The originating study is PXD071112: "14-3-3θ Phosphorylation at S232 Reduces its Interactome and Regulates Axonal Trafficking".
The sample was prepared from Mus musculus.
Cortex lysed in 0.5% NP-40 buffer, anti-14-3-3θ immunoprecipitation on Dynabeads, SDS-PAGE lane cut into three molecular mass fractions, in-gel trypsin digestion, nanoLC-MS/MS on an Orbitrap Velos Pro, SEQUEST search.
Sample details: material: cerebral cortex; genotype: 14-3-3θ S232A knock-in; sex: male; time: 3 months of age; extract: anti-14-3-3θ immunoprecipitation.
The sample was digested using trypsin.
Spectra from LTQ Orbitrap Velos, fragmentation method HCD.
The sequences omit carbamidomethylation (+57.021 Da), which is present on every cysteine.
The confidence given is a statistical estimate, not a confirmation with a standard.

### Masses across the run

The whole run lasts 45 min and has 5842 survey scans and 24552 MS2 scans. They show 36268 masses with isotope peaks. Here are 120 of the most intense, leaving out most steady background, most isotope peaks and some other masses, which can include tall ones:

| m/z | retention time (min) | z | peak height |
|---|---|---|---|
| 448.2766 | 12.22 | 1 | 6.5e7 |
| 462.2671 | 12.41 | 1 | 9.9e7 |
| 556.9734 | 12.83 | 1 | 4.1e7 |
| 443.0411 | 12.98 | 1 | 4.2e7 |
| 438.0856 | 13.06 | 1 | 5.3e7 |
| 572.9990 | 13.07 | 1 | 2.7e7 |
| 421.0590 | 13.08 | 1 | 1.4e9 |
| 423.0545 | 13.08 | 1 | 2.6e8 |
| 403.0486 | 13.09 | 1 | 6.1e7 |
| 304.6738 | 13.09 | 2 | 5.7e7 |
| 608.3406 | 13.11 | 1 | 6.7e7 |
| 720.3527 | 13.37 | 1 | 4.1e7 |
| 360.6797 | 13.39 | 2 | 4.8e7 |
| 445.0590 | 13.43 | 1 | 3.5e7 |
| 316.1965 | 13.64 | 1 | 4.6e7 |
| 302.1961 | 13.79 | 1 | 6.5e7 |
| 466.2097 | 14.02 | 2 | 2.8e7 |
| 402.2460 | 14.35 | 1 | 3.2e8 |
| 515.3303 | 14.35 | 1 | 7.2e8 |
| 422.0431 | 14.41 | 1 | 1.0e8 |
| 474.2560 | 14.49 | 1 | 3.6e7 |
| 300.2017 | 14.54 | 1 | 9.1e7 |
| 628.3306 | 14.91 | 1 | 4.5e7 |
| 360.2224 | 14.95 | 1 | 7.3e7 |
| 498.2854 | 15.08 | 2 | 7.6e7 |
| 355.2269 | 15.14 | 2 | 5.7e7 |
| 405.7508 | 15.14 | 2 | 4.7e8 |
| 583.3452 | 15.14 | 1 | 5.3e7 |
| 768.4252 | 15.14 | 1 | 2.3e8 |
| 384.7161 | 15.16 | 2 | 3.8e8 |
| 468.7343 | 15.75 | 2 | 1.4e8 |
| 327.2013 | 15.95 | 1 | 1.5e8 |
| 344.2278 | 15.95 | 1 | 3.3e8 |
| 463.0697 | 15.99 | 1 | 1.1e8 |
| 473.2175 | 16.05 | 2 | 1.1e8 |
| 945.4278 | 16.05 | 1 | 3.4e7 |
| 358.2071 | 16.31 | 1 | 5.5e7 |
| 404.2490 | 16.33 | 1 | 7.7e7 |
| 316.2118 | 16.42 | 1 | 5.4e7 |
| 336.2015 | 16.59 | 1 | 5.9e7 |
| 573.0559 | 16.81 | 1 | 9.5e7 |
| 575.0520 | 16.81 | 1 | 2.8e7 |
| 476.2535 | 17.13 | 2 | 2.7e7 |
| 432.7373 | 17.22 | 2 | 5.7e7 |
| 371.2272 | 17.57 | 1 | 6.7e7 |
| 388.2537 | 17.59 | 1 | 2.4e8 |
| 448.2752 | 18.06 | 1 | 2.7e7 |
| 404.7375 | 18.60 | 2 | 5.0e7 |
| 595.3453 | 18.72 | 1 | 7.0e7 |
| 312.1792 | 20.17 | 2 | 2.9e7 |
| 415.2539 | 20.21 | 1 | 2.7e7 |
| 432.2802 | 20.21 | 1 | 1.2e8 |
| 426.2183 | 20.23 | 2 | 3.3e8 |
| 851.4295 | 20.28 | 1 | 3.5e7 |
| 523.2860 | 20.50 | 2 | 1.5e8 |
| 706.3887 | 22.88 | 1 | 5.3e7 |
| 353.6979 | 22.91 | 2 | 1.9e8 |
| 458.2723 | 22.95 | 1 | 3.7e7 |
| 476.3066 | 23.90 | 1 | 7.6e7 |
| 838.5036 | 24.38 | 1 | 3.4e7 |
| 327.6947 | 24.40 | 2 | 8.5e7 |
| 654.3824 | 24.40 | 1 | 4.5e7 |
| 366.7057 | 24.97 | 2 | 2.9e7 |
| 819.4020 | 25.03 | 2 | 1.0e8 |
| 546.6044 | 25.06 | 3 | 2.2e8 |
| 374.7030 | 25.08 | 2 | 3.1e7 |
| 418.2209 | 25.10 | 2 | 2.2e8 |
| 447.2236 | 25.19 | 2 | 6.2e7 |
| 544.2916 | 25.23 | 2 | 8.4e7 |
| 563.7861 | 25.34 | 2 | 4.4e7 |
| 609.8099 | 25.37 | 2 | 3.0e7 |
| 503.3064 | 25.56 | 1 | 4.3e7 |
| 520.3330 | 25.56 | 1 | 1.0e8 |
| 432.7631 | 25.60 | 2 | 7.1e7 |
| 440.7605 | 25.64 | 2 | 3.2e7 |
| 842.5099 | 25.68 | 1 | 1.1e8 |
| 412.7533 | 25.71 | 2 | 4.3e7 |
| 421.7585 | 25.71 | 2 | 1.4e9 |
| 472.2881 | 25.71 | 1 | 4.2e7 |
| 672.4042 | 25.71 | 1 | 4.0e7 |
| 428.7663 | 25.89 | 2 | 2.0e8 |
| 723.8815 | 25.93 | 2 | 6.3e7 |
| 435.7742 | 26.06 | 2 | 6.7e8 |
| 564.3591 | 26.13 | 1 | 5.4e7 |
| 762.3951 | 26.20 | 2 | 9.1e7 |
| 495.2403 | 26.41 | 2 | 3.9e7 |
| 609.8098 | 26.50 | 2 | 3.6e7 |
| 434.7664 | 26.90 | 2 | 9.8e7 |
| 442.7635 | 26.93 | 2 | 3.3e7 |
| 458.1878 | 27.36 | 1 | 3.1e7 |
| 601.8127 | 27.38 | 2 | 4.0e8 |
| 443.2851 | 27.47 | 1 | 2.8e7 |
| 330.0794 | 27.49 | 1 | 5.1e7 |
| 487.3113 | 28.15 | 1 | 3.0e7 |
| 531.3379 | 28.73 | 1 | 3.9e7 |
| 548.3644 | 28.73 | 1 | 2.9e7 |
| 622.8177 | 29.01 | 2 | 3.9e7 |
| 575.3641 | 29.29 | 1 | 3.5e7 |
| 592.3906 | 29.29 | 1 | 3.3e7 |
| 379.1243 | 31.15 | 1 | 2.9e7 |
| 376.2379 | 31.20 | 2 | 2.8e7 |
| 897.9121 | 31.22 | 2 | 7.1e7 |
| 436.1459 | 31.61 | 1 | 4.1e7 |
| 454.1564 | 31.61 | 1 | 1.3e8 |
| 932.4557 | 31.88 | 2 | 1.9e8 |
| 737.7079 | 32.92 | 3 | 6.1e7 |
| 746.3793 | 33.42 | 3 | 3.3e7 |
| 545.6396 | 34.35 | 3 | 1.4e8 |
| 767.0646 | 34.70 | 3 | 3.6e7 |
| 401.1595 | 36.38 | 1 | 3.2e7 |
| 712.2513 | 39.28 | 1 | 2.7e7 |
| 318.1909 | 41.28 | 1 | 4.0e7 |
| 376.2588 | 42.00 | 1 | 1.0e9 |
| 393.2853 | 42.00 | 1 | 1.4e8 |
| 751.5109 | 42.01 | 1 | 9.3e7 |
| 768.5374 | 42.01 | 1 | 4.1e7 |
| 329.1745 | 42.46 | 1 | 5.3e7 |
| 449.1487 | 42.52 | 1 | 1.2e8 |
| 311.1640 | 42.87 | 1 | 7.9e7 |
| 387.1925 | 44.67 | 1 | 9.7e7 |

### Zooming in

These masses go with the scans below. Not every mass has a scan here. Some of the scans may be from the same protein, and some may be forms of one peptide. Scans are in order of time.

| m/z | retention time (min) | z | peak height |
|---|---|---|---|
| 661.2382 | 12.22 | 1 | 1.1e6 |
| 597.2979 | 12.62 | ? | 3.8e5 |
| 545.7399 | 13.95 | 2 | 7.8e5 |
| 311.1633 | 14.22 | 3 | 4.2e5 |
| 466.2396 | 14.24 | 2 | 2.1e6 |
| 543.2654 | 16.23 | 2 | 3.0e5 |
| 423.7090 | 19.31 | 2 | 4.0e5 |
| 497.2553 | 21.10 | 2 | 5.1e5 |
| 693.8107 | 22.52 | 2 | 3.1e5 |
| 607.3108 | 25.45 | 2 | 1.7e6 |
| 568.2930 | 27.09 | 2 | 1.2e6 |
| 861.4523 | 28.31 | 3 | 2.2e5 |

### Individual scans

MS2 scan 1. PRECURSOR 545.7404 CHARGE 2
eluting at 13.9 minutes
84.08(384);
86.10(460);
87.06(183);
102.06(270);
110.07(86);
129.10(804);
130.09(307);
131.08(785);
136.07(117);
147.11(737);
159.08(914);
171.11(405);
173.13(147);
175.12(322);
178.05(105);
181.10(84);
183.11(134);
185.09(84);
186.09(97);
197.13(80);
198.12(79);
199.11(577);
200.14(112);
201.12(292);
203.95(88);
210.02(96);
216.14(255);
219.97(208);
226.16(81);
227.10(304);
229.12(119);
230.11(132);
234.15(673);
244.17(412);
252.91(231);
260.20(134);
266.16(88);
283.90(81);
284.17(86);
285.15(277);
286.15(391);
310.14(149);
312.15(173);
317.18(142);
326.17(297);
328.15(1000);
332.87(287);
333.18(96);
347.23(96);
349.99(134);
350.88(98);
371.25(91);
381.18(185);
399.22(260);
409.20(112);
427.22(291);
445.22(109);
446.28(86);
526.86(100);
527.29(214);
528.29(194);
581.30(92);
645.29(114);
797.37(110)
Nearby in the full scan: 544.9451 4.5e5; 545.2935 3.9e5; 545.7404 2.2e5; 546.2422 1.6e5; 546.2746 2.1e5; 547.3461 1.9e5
Candidate sequences:
  SAASETYM(ox)SK (99%)
Source protein: SLIT-ROBO Rho GTPase-activating protein 3 (Srgap3, Q812A2)
Ion assignments:
84.08(384) [Imm-K-17];
86.10(460) [n/a];
87.06(183) [n/a];
102.06(270) [Imm-E];
110.07(86) [n/a];
129.10(804) [y1-18];
130.09(307) [y1-17];
131.08(785) [a2];
136.07(117) [Imm-Y];
147.11(737) [y1];
159.08(914) [b2];
171.11(405) [n/a];
173.13(147) [n/a];
175.12(322) [n/a];
178.05(105) [n/a];
181.10(84) [n/a];
183.11(134) [n/a];
185.09(84) [n/a];
186.09(97) [n/a];
197.13(80) [n/a];
198.12(79) [n/a];
199.11(577) [n/a];
200.14(112) [n/a];
201.12(292) [n/a];
203.95(88) [n/a];
210.02(96) [n/a];
216.14(255) [y2-18];
219.97(208) [n/a];
226.16(81) [n/a];
227.10(304) [n/a];
229.12(119) [n/a];
230.11(132) [b3];
234.15(673) [y2];
244.17(412) [n/a];
252.91(231) [n/a];
260.20(134) [n/a];
266.16(88) [n/a];
283.90(81) [n/a];
284.17(86) [n/a];
285.15(277) [n/a];
286.15(391) [n/a];
310.14(149) [n/a];
312.15(173) [n/a];
317.18(142) [y3-64];
326.17(297) [n/a];
328.15(1000) [n/a];
332.87(287) [n/a];
333.18(96) [n/a];
347.23(96) [n/a];
349.99(134) [n/a];
350.88(98) [n/a];
371.25(91) [n/a];
381.18(185) [y3];
399.22(260) [n/a];
409.20(112) [n/a];
427.22(291) [n/a];
445.22(109) [n/a];
446.28(86) [n/a];
526.86(100) [n/a];
527.29(214) [n/a];
528.29(194) [n/a];
581.30(92) [n/a];
645.29(114) [y5];
797.37(110) [y7-64]

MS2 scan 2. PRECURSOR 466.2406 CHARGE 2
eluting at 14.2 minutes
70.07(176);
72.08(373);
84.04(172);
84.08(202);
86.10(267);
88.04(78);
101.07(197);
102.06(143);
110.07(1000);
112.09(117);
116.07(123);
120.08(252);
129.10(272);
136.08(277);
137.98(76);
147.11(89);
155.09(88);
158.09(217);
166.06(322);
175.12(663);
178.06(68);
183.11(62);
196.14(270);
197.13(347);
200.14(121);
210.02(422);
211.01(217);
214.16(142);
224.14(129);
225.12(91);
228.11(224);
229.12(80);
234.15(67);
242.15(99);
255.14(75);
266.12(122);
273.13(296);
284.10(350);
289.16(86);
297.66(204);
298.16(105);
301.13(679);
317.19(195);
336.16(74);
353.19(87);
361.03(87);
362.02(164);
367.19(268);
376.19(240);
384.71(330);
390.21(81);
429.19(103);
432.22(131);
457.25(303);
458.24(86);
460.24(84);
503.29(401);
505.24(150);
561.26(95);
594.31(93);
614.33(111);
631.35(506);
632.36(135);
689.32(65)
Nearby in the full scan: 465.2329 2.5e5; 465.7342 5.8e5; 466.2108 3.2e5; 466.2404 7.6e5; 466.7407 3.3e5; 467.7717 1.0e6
Candidate sequences:
  YHQLQSR (99%)
Source protein: SLIT-ROBO Rho GTPase-activating protein 3 (Srgap3, Q812A2)
Ion assignments:
70.07(176) [n/a];
72.08(373) [n/a];
84.04(172) [Imm-Q-17];
84.08(202) [n/a];
86.10(267) [Imm-L/I];
88.04(78) [n/a];
101.07(197) [Imm-Q];
102.06(143) [n/a];
110.07(1000) [Imm-H];
112.09(117) [Imm-R-17];
116.07(123) [n/a];
120.08(252) [n/a];
129.10(272) [n/a];
136.08(277) [Imm-Y];
137.98(76) [n/a];
147.11(89) [n/a];
155.09(88) [n/a];
158.09(217) [y1-17];
166.06(322) [n/a];
175.12(663) [y1];
178.06(68) [n/a];
183.11(62) [n/a];
196.14(270) [n/a];
197.13(347) [n/a];
200.14(121) [n/a];
210.02(422) [n/a];
211.01(217) [n/a];
214.16(142) [n/a];
224.14(129) [n/a];
225.12(91) [n/a];
228.11(224) [n/a];
229.12(80) [n/a];
234.15(67) [n/a];
242.15(99) [n/a];
255.14(75) [n/a];
266.12(122) [n/a];
273.13(296) [a2];
284.10(350) [n/a];
289.16(86) [n/a];
297.66(204) [n/a];
298.16(105) [n/a];
301.13(679) [b2];
317.19(195) [n/a];
336.16(74) [n/a];
353.19(87) [n/a];
361.03(87) [n/a];
362.02(164) [n/a];
367.19(268) [n/a];
376.19(240) [y6-17^2];
384.71(330) [y6^2];
390.21(81) [y3];
429.19(103) [b3];
432.22(131) [n/a];
457.25(303) [n/a];
458.24(86) [n/a];
460.24(84) [n/a];
503.29(401) [y4];
505.24(150) [n/a];
561.26(95) [n/a];
594.31(93) [n/a];
614.33(111) [y5-17];
631.35(506) [y5];
632.36(135) [n/a];
689.32(65) [n/a]

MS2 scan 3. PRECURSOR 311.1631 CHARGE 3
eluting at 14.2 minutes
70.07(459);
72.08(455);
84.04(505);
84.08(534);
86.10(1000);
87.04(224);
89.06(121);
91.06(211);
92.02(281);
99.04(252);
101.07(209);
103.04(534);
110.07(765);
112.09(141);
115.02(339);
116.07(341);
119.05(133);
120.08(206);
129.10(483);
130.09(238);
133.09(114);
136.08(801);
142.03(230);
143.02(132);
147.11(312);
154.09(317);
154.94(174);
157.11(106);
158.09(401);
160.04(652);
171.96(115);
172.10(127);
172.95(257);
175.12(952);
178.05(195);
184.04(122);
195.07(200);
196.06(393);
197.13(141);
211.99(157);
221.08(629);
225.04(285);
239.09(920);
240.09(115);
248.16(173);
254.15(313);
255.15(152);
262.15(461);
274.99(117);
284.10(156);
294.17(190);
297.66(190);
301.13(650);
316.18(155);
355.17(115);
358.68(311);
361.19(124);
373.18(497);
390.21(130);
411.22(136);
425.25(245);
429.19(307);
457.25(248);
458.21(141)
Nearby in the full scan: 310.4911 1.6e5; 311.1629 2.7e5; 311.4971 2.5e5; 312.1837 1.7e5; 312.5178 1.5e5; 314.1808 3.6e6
Same neutral mass as scan 2, at another charge and at about the same time. Recurring here: that scan's b2, b3, y1 and y3.
Candidate sequences:
  YHQLQSR (90%)
Source protein: SLIT-ROBO Rho GTPase-activating protein 3 (Srgap3, Q812A2)
Ion assignments:
70.07(459) [n/a];
72.08(455) [n/a];
84.04(505) [Imm-Q-17];
84.08(534) [n/a];
86.10(1000) [Imm-L/I];
87.04(224) [n/a];
89.06(121) [n/a];
91.06(211) [n/a];
92.02(281) [n/a];
99.04(252) [n/a];
101.07(209) [Imm-Q];
103.04(534) [n/a];
110.07(765) [Imm-H];
112.09(141) [Imm-R-17];
115.02(339) [n/a];
116.07(341) [n/a];
119.05(133) [n/a];
120.08(206) [n/a];
129.10(483) [n/a];
130.09(238) [n/a];
133.09(114) [n/a];
136.08(801) [Imm-Y];
142.03(230) [n/a];
143.02(132) [n/a];
147.11(312) [n/a];
154.09(317) [n/a];
154.94(174) [n/a];
157.11(106) [y1-18];
158.09(401) [y1-17];
160.04(652) [n/a];
171.96(115) [n/a];
172.10(127) [n/a];
172.95(257) [n/a];
175.12(952) [y1];
178.05(195) [n/a];
184.04(122) [n/a];
195.07(200) [n/a];
196.06(393) [n/a];
197.13(141) [n/a];
211.99(157) [n/a];
221.08(629) [n/a];
225.04(285) [n/a];
239.09(920) [n/a];
240.09(115) [n/a];
248.16(173) [n/a];
254.15(313) [n/a];
255.15(152) [n/a];
262.15(461) [y2];
274.99(117) [n/a];
284.10(156) [n/a];
294.17(190) [n/a];
297.66(190) [n/a];
301.13(650) [b2];
316.18(155) [y5^2];
355.17(115) [n/a];
358.68(311) [n/a];
361.19(124) [n/a];
373.18(497) [y3-17];
390.21(130) [y3];
411.22(136) [n/a];
425.25(245) [n/a];
429.19(307) [b3];
457.25(248) [n/a];
458.21(141) [n/a]

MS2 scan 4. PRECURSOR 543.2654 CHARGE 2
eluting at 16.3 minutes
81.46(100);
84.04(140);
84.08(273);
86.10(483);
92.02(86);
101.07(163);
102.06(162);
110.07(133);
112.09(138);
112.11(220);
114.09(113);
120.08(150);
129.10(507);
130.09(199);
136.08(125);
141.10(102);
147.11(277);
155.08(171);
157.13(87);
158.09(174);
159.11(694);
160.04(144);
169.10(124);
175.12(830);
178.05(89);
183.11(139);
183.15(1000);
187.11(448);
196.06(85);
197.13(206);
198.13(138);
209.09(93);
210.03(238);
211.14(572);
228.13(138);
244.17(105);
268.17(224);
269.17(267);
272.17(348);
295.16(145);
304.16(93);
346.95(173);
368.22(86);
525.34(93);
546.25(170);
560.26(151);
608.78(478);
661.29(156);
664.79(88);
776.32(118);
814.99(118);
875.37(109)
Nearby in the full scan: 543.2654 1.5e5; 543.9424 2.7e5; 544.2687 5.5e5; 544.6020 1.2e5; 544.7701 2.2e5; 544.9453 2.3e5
Candidate sequences:
  PLVDDQNER (99%)
Source protein: SLIT-ROBO Rho GTPase-activating protein 3 (Srgap3, Q812A2)
Ion assignments:
81.46(100) [n/a];
84.04(140) [Imm-E-18];
84.08(273) [n/a];
86.10(483) [Imm-L/I];
92.02(86) [n/a];
101.07(163) [Imm-Q];
102.06(162) [Imm-E];
110.07(133) [n/a];
112.09(138) [Imm-R-17];
112.11(220) [n/a];
114.09(113) [n/a];
120.08(150) [n/a];
129.10(507) [n/a];
130.09(199) [n/a];
136.08(125) [n/a];
141.10(102) [n/a];
147.11(277) [n/a];
155.08(171) [n/a];
157.13(87) [n/a];
158.09(174) [y1-17];
159.11(694) [n/a];
160.04(144) [n/a];
169.10(124) [n/a];
175.12(830) [y1];
178.05(89) [n/a];
183.11(139) [n/a];
183.15(1000) [a2];
187.11(448) [n/a];
196.06(85) [n/a];
197.13(206) [n/a];
198.13(138) [n/a];
209.09(93) [n/a];
210.03(238) [n/a];
211.14(572) [b2];
228.13(138) [n/a];
244.17(105) [n/a];
268.17(224) [n/a];
269.17(267) [n/a];
272.17(348) [n/a];
295.16(145) [n/a];
304.16(93) [y2];
346.95(173) [n/a];
368.22(86) [n/a];
525.34(93) [n/a];
546.25(170) [n/a];
560.26(151) [n/a];
608.78(478) [n/a];
661.29(156) [y5];
664.79(88) [n/a];
776.32(118) [y6];
814.99(118) [n/a];
875.37(109) [n/a]

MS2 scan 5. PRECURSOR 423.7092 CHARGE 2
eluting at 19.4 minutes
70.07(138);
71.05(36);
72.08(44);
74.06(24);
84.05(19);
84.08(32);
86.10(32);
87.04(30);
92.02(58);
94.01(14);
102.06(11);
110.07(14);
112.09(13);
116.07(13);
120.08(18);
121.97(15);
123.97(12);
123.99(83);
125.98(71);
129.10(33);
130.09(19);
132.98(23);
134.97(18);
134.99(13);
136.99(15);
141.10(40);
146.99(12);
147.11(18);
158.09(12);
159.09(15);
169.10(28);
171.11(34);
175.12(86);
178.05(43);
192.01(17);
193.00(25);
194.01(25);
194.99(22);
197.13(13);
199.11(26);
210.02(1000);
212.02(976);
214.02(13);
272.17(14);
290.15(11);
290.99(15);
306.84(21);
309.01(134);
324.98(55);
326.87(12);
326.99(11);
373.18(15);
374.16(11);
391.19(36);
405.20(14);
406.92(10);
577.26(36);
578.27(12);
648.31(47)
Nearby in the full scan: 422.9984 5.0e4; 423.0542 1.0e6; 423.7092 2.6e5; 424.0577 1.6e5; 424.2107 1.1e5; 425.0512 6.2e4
Candidate sequences:
  TPAWTDR (90%)
Source protein: Synaptojanin-1 (Synj1, Q8CHC4) (or a close relative)
Ion assignments:
70.07(138) [Imm-P];
71.05(36) [n/a];
72.08(44) [n/a];
74.06(24) [a1];
84.05(19) [n/a];
84.08(32) [n/a];
86.10(32) [n/a];
87.04(30) [n/a];
92.02(58) [n/a];
94.01(14) [n/a];
102.06(11) [n/a];
110.07(14) [n/a];
112.09(13) [Imm-R-17];
116.07(13) [n/a];
120.08(18) [n/a];
121.97(15) [n/a];
123.97(12) [n/a];
123.99(83) [n/a];
125.98(71) [n/a];
129.10(33) [n/a];
130.09(19) [n/a];
132.98(23) [n/a];
134.97(18) [n/a];
134.99(13) [n/a];
136.99(15) [n/a];
141.10(40) [n/a];
146.99(12) [n/a];
147.11(18) [n/a];
158.09(12) [y1-17];
159.09(15) [Imm-W];
169.10(28) [n/a];
171.11(34) [a2];
175.12(86) [y1];
178.05(43) [n/a];
192.01(17) [n/a];
193.00(25) [n/a];
194.01(25) [n/a];
194.99(22) [n/a];
197.13(13) [n/a];
199.11(26) [b2];
210.02(1000) [n/a];
212.02(976) [n/a];
214.02(13) [n/a];
272.17(14) [n/a];
290.15(11) [y2];
290.99(15) [n/a];
306.84(21) [n/a];
309.01(134) [n/a];
324.98(55) [n/a];
326.87(12) [n/a];
326.99(11) [n/a];
373.18(15) [y6^2];
374.16(11) [y3-17];
391.19(36) [y3];
405.20(14) [n/a];
406.92(10) [n/a];
577.26(36) [y4];
578.27(12) [n/a];
648.31(47) [y5]

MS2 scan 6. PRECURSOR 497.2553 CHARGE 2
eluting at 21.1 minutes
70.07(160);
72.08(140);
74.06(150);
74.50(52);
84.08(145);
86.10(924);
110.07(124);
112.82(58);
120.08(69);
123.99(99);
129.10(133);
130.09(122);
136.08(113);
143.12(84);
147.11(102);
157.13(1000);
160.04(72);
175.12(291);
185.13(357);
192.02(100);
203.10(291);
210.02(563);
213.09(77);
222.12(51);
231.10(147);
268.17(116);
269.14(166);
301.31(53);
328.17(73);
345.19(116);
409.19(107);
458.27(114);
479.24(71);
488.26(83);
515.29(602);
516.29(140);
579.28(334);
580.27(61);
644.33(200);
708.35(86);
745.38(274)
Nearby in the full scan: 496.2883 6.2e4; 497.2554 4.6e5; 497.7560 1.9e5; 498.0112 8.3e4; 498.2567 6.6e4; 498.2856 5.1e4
Candidate sequences:
  ALTEGLSM(ox)R (95%)
Source protein: SLIT-ROBO Rho GTPase-activating protein 3 (Srgap3, Q812A2)
Ion assignments:
70.07(160) [n/a];
72.08(140) [n/a];
74.06(150) [Imm-T];
74.50(52) [n/a];
84.08(145) [n/a];
86.10(924) [Imm-L/I];
110.07(124) [n/a];
112.82(58) [n/a];
120.08(69) [n/a];
123.99(99) [n/a];
129.10(133) [n/a];
130.09(122) [n/a];
136.08(113) [n/a];
143.12(84) [n/a];
147.11(102) [n/a];
157.13(1000) [a2];
160.04(72) [n/a];
175.12(291) [y1];
185.13(357) [b2];
192.02(100) [n/a];
203.10(291) [int TE-28];
210.02(563) [n/a];
213.09(77) [int TE-18];
222.12(51) [n/a];
231.10(147) [int TE];
268.17(116) [b3-18];
269.14(166) [n/a];
301.31(53) [n/a];
328.17(73) [n/a];
345.19(116) [y3-64];
409.19(107) [y3];
458.27(114) [n/a];
479.24(71) [n/a];
488.26(83) [n/a];
515.29(602) [n/a];
516.29(140) [n/a];
579.28(334) [y5];
580.27(61) [n/a];
644.33(200) [y6-64];
708.35(86) [y6];
745.38(274) [y7-64]

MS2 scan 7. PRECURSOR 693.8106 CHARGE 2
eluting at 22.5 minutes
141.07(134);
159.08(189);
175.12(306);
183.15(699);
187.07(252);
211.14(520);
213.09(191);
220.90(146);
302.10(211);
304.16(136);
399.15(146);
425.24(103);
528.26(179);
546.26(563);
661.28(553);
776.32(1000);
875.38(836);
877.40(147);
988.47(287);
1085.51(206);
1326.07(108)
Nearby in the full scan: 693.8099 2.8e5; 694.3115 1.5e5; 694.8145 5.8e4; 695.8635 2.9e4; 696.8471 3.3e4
Compared with scan 4, this peptide measures about 301.09 Da heavier. Shared peaks include that scan's y1, y2, y5 and y6.
Candidate sequences:
  GEDPLVDDQNER (99%)
Source protein: SLIT-ROBO Rho GTPase-activating protein 3 (Srgap3, Q812A2)
Ion assignments:
141.07(134) [n/a];
159.08(189) [a2];
175.12(306) [y1];
183.15(699) [int PL-28];
187.07(252) [b2];
211.14(520) [int PL];
213.09(191) [int DP];
220.90(146) [n/a];
302.10(211) [b3];
304.16(136) [y2];
399.15(146) [b4];
425.24(103) [int DPLV];
528.26(179) [y4-18];
546.26(563) [y4];
661.28(553) [y5];
776.32(1000) [y6];
875.38(836) [y7];
877.40(147) [n/a];
988.47(287) [y8];
1085.51(206) [y9];
1326.07(108) [n/a]

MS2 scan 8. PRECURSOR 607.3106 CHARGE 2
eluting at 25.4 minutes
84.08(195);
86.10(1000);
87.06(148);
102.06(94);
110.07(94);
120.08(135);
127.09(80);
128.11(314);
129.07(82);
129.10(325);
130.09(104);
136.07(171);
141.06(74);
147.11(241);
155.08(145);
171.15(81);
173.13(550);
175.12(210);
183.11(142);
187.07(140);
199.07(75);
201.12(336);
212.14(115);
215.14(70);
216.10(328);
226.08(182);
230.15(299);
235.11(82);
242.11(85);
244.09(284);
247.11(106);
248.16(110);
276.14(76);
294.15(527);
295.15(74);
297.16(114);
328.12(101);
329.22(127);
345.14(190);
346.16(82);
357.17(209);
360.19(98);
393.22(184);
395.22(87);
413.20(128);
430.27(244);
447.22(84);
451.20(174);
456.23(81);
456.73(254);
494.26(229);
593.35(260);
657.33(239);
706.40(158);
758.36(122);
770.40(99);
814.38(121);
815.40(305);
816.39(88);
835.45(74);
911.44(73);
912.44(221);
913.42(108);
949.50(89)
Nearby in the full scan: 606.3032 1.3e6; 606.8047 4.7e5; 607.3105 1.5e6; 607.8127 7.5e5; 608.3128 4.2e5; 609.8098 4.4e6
Candidate sequences:
  VTNELYTVM(ox)K (99%)
Source protein: SLIT-ROBO Rho GTPase-activating protein 3 (Srgap3, Q812A2)
Ion assignments:
84.08(195) [Imm-K-17];
86.10(1000) [Imm-L/I];
87.06(148) [Imm-N];
102.06(94) [Imm-E];
110.07(94) [n/a];
120.08(135) [n/a];
127.09(80) [n/a];
128.11(314) [n/a];
129.07(82) [n/a];
129.10(325) [y1-18];
130.09(104) [y1-17];
136.07(171) [Imm-Y];
141.06(74) [n/a];
147.11(241) [y1];
155.08(145) [n/a];
171.15(81) [n/a];
173.13(550) [a2];
175.12(210) [n/a];
183.11(142) [b2-18];
187.07(140) [n/a];
199.07(75) [n/a];
201.12(336) [b2];
212.14(115) [n/a];
215.14(70) [n/a];
216.10(328) [n/a];
226.08(182) [n/a];
230.15(299) [y2-64];
235.11(82) [n/a];
242.11(85) [n/a];
244.09(284) [n/a];
247.11(106) [n/a];
248.16(110) [n/a];
276.14(76) [y2-18];
294.15(527) [y2];
295.15(74) [n/a];
297.16(114) [b3-18];
328.12(101) [n/a];
329.22(127) [y3-64];
345.14(190) [int TNE];
346.16(82) [n/a];
357.17(209) [int NEL];
360.19(98) [n/a];
393.22(184) [y3];
395.22(87) [n/a];
413.20(128) [n/a];
430.27(244) [y4-64];
447.22(84) [n/a];
451.20(174) [n/a];
456.23(81) [n/a];
456.73(254) [n/a];
494.26(229) [y4];
593.35(260) [n/a];
657.33(239) [y5];
706.40(158) [n/a];
758.36(122) [n/a];
770.40(99) [y6];
814.38(121) [n/a];
815.40(305) [n/a];
816.39(88) [n/a];
835.45(74) [y7-64];
911.44(73) [n/a];
912.44(221) [n/a];
913.42(108) [n/a];
949.50(89) [y8-64]

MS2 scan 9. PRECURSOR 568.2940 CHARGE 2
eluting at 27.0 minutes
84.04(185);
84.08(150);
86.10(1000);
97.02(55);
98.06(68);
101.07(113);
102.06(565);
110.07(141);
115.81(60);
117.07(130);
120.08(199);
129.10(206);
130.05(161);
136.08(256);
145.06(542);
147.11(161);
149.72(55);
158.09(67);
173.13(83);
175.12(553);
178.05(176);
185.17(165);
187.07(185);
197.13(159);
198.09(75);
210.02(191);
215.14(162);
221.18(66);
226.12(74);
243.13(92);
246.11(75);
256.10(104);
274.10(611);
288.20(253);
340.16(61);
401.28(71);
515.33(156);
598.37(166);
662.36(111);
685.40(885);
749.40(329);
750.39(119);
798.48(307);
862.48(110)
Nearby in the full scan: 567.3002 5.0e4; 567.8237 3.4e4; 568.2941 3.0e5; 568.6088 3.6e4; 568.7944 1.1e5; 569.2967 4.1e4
Candidate sequences:
  SGELSM(ox)NLLR (99%)
Source protein: SLIT-ROBO Rho GTPase-activating protein 3 (Srgap3, Q812A2)
Ion assignments:
84.04(185) [Imm-E-18];
84.08(150) [n/a];
86.10(1000) [Imm-L/I];
97.02(55) [n/a];
98.06(68) [n/a];
101.07(113) [n/a];
102.06(565) [Imm-E];
110.07(141) [n/a];
115.81(60) [n/a];
117.07(130) [a2];
120.08(199) [n/a];
129.10(206) [n/a];
130.05(161) [n/a];
136.08(256) [n/a];
145.06(542) [b2];
147.11(161) [n/a];
149.72(55) [n/a];
158.09(67) [y1-17];
173.13(83) [n/a];
175.12(553) [y1];
178.05(176) [n/a];
185.17(165) [n/a];
187.07(185) [int GE];
197.13(159) [n/a];
198.09(75) [n/a];
210.02(191) [n/a];
215.14(162) [int EL-28];
221.18(66) [n/a];
226.12(74) [n/a];
243.13(92) [int EL];
246.11(75) [a3];
256.10(104) [b3-18];
274.10(611) [b3];
288.20(253) [y2];
340.16(61) [n/a];
401.28(71) [y3];
515.33(156) [y4];
598.37(166) [n/a];
662.36(111) [y5];
685.40(885) [y6-64];
749.40(329) [y6];
750.39(119) [n/a];
798.48(307) [y7-64];
862.48(110) [y7]

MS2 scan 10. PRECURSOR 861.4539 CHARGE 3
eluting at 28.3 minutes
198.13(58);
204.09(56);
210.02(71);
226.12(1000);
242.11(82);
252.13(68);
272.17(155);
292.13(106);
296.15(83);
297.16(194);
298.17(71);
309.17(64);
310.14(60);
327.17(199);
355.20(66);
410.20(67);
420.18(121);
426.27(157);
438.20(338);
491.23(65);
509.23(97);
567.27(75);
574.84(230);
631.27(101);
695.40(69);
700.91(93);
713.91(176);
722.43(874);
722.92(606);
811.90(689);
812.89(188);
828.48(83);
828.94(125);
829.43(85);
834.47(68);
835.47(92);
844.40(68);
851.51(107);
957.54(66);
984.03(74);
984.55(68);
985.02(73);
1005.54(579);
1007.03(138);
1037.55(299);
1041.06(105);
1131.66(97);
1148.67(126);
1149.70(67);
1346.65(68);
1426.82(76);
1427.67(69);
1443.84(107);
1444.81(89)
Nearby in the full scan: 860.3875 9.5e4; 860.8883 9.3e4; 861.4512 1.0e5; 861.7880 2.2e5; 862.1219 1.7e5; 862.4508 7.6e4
Candidate sequences:
  (pyro)-QTPQAPSGLM(ox)EPPTPVTPVVQRPR (90%)
Source protein: Synapsin-3 (Syn3, Q8JZP2)
Ion assignments:
198.13(58) [n/a];
204.09(56) [n/a];
210.02(71) [n/a];
226.12(1000) [n/a];
242.11(82) [int PSG];
252.13(68) [n/a];
272.17(155) [y2];
292.13(106) [b3-18];
296.15(83) [n/a];
297.16(194) [int PQA];
298.17(71) [int TPV];
309.17(64) [n/a];
310.14(60) [b3];
327.17(199) [n/a];
355.20(66) [int PSGL];
410.20(67) [a4];
420.18(121) [b4-18];
426.27(157) [y7^2];
438.20(338) [b4];
491.23(65) [b5-18];
509.23(97) [b5];
567.27(75) [n/a];
574.84(230) [y10^2];
631.27(101) [int PSGLM(ox)E];
695.40(69) [n/a];
700.91(93) [n/a];
713.91(176) [y13-17^2];
722.43(874) [y13^2];
722.92(606) [n/a];
811.90(689) [n/a];
812.89(188) [n/a];
828.48(83) [n/a];
828.94(125) [n/a];
829.43(85) [n/a];
834.47(68) [n/a];
835.47(92) [n/a];
844.40(68) [n/a];
851.51(107) [y7];
957.54(66) [n/a];
984.03(74) [n/a];
984.55(68) [n/a];
985.02(73) [n/a];
1005.54(579) [n/a];
1007.03(138) [n/a];
1037.55(299) [y19^2];
1041.06(105) [n/a];
1131.66(97) [y10-17];
1148.67(126) [y10];
1149.70(67) [n/a];
1346.65(68) [n/a];
1426.82(76) [y13-17];
1427.67(69) [n/a];
1443.84(107) [y13];
1444.81(89) [n/a]

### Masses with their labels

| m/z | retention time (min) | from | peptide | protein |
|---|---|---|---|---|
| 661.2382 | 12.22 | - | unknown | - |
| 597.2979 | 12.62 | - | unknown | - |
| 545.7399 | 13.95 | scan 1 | SAASETYM(ox)SK | Srgap3 |
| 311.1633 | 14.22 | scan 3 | YHQLQSR | Srgap3 |
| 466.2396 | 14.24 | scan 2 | YHQLQSR | Srgap3 |
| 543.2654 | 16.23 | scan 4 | PLVDDQNER | Srgap3 |
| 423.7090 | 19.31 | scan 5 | TPAWTDR | Synj1 (or a close relative) |
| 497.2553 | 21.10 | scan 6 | ALTEGLSM(ox)R | Srgap3 |
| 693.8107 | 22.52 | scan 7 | GEDPLVDDQNER | Srgap3 |
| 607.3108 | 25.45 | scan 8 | VTNELYTVM(ox)K | Srgap3 |
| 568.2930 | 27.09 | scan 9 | SGELSM(ox)NLLR | Srgap3 |
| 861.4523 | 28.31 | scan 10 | (pyro)-QTPQAPSGLM(ox)EPPTPVTPVVQRPR | Syn3 |

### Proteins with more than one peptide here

- Scans 1, 2, 3, 4, 6, 7, 8 and 9: 7 peptides of SLIT-ROBO Rho GTPase-activating protein 3 (Srgap3, Q812A2). These scans cover residues 156-165, 195-204, 359-365, 413-422, 560-571 and 930-938 of its 1099 residues.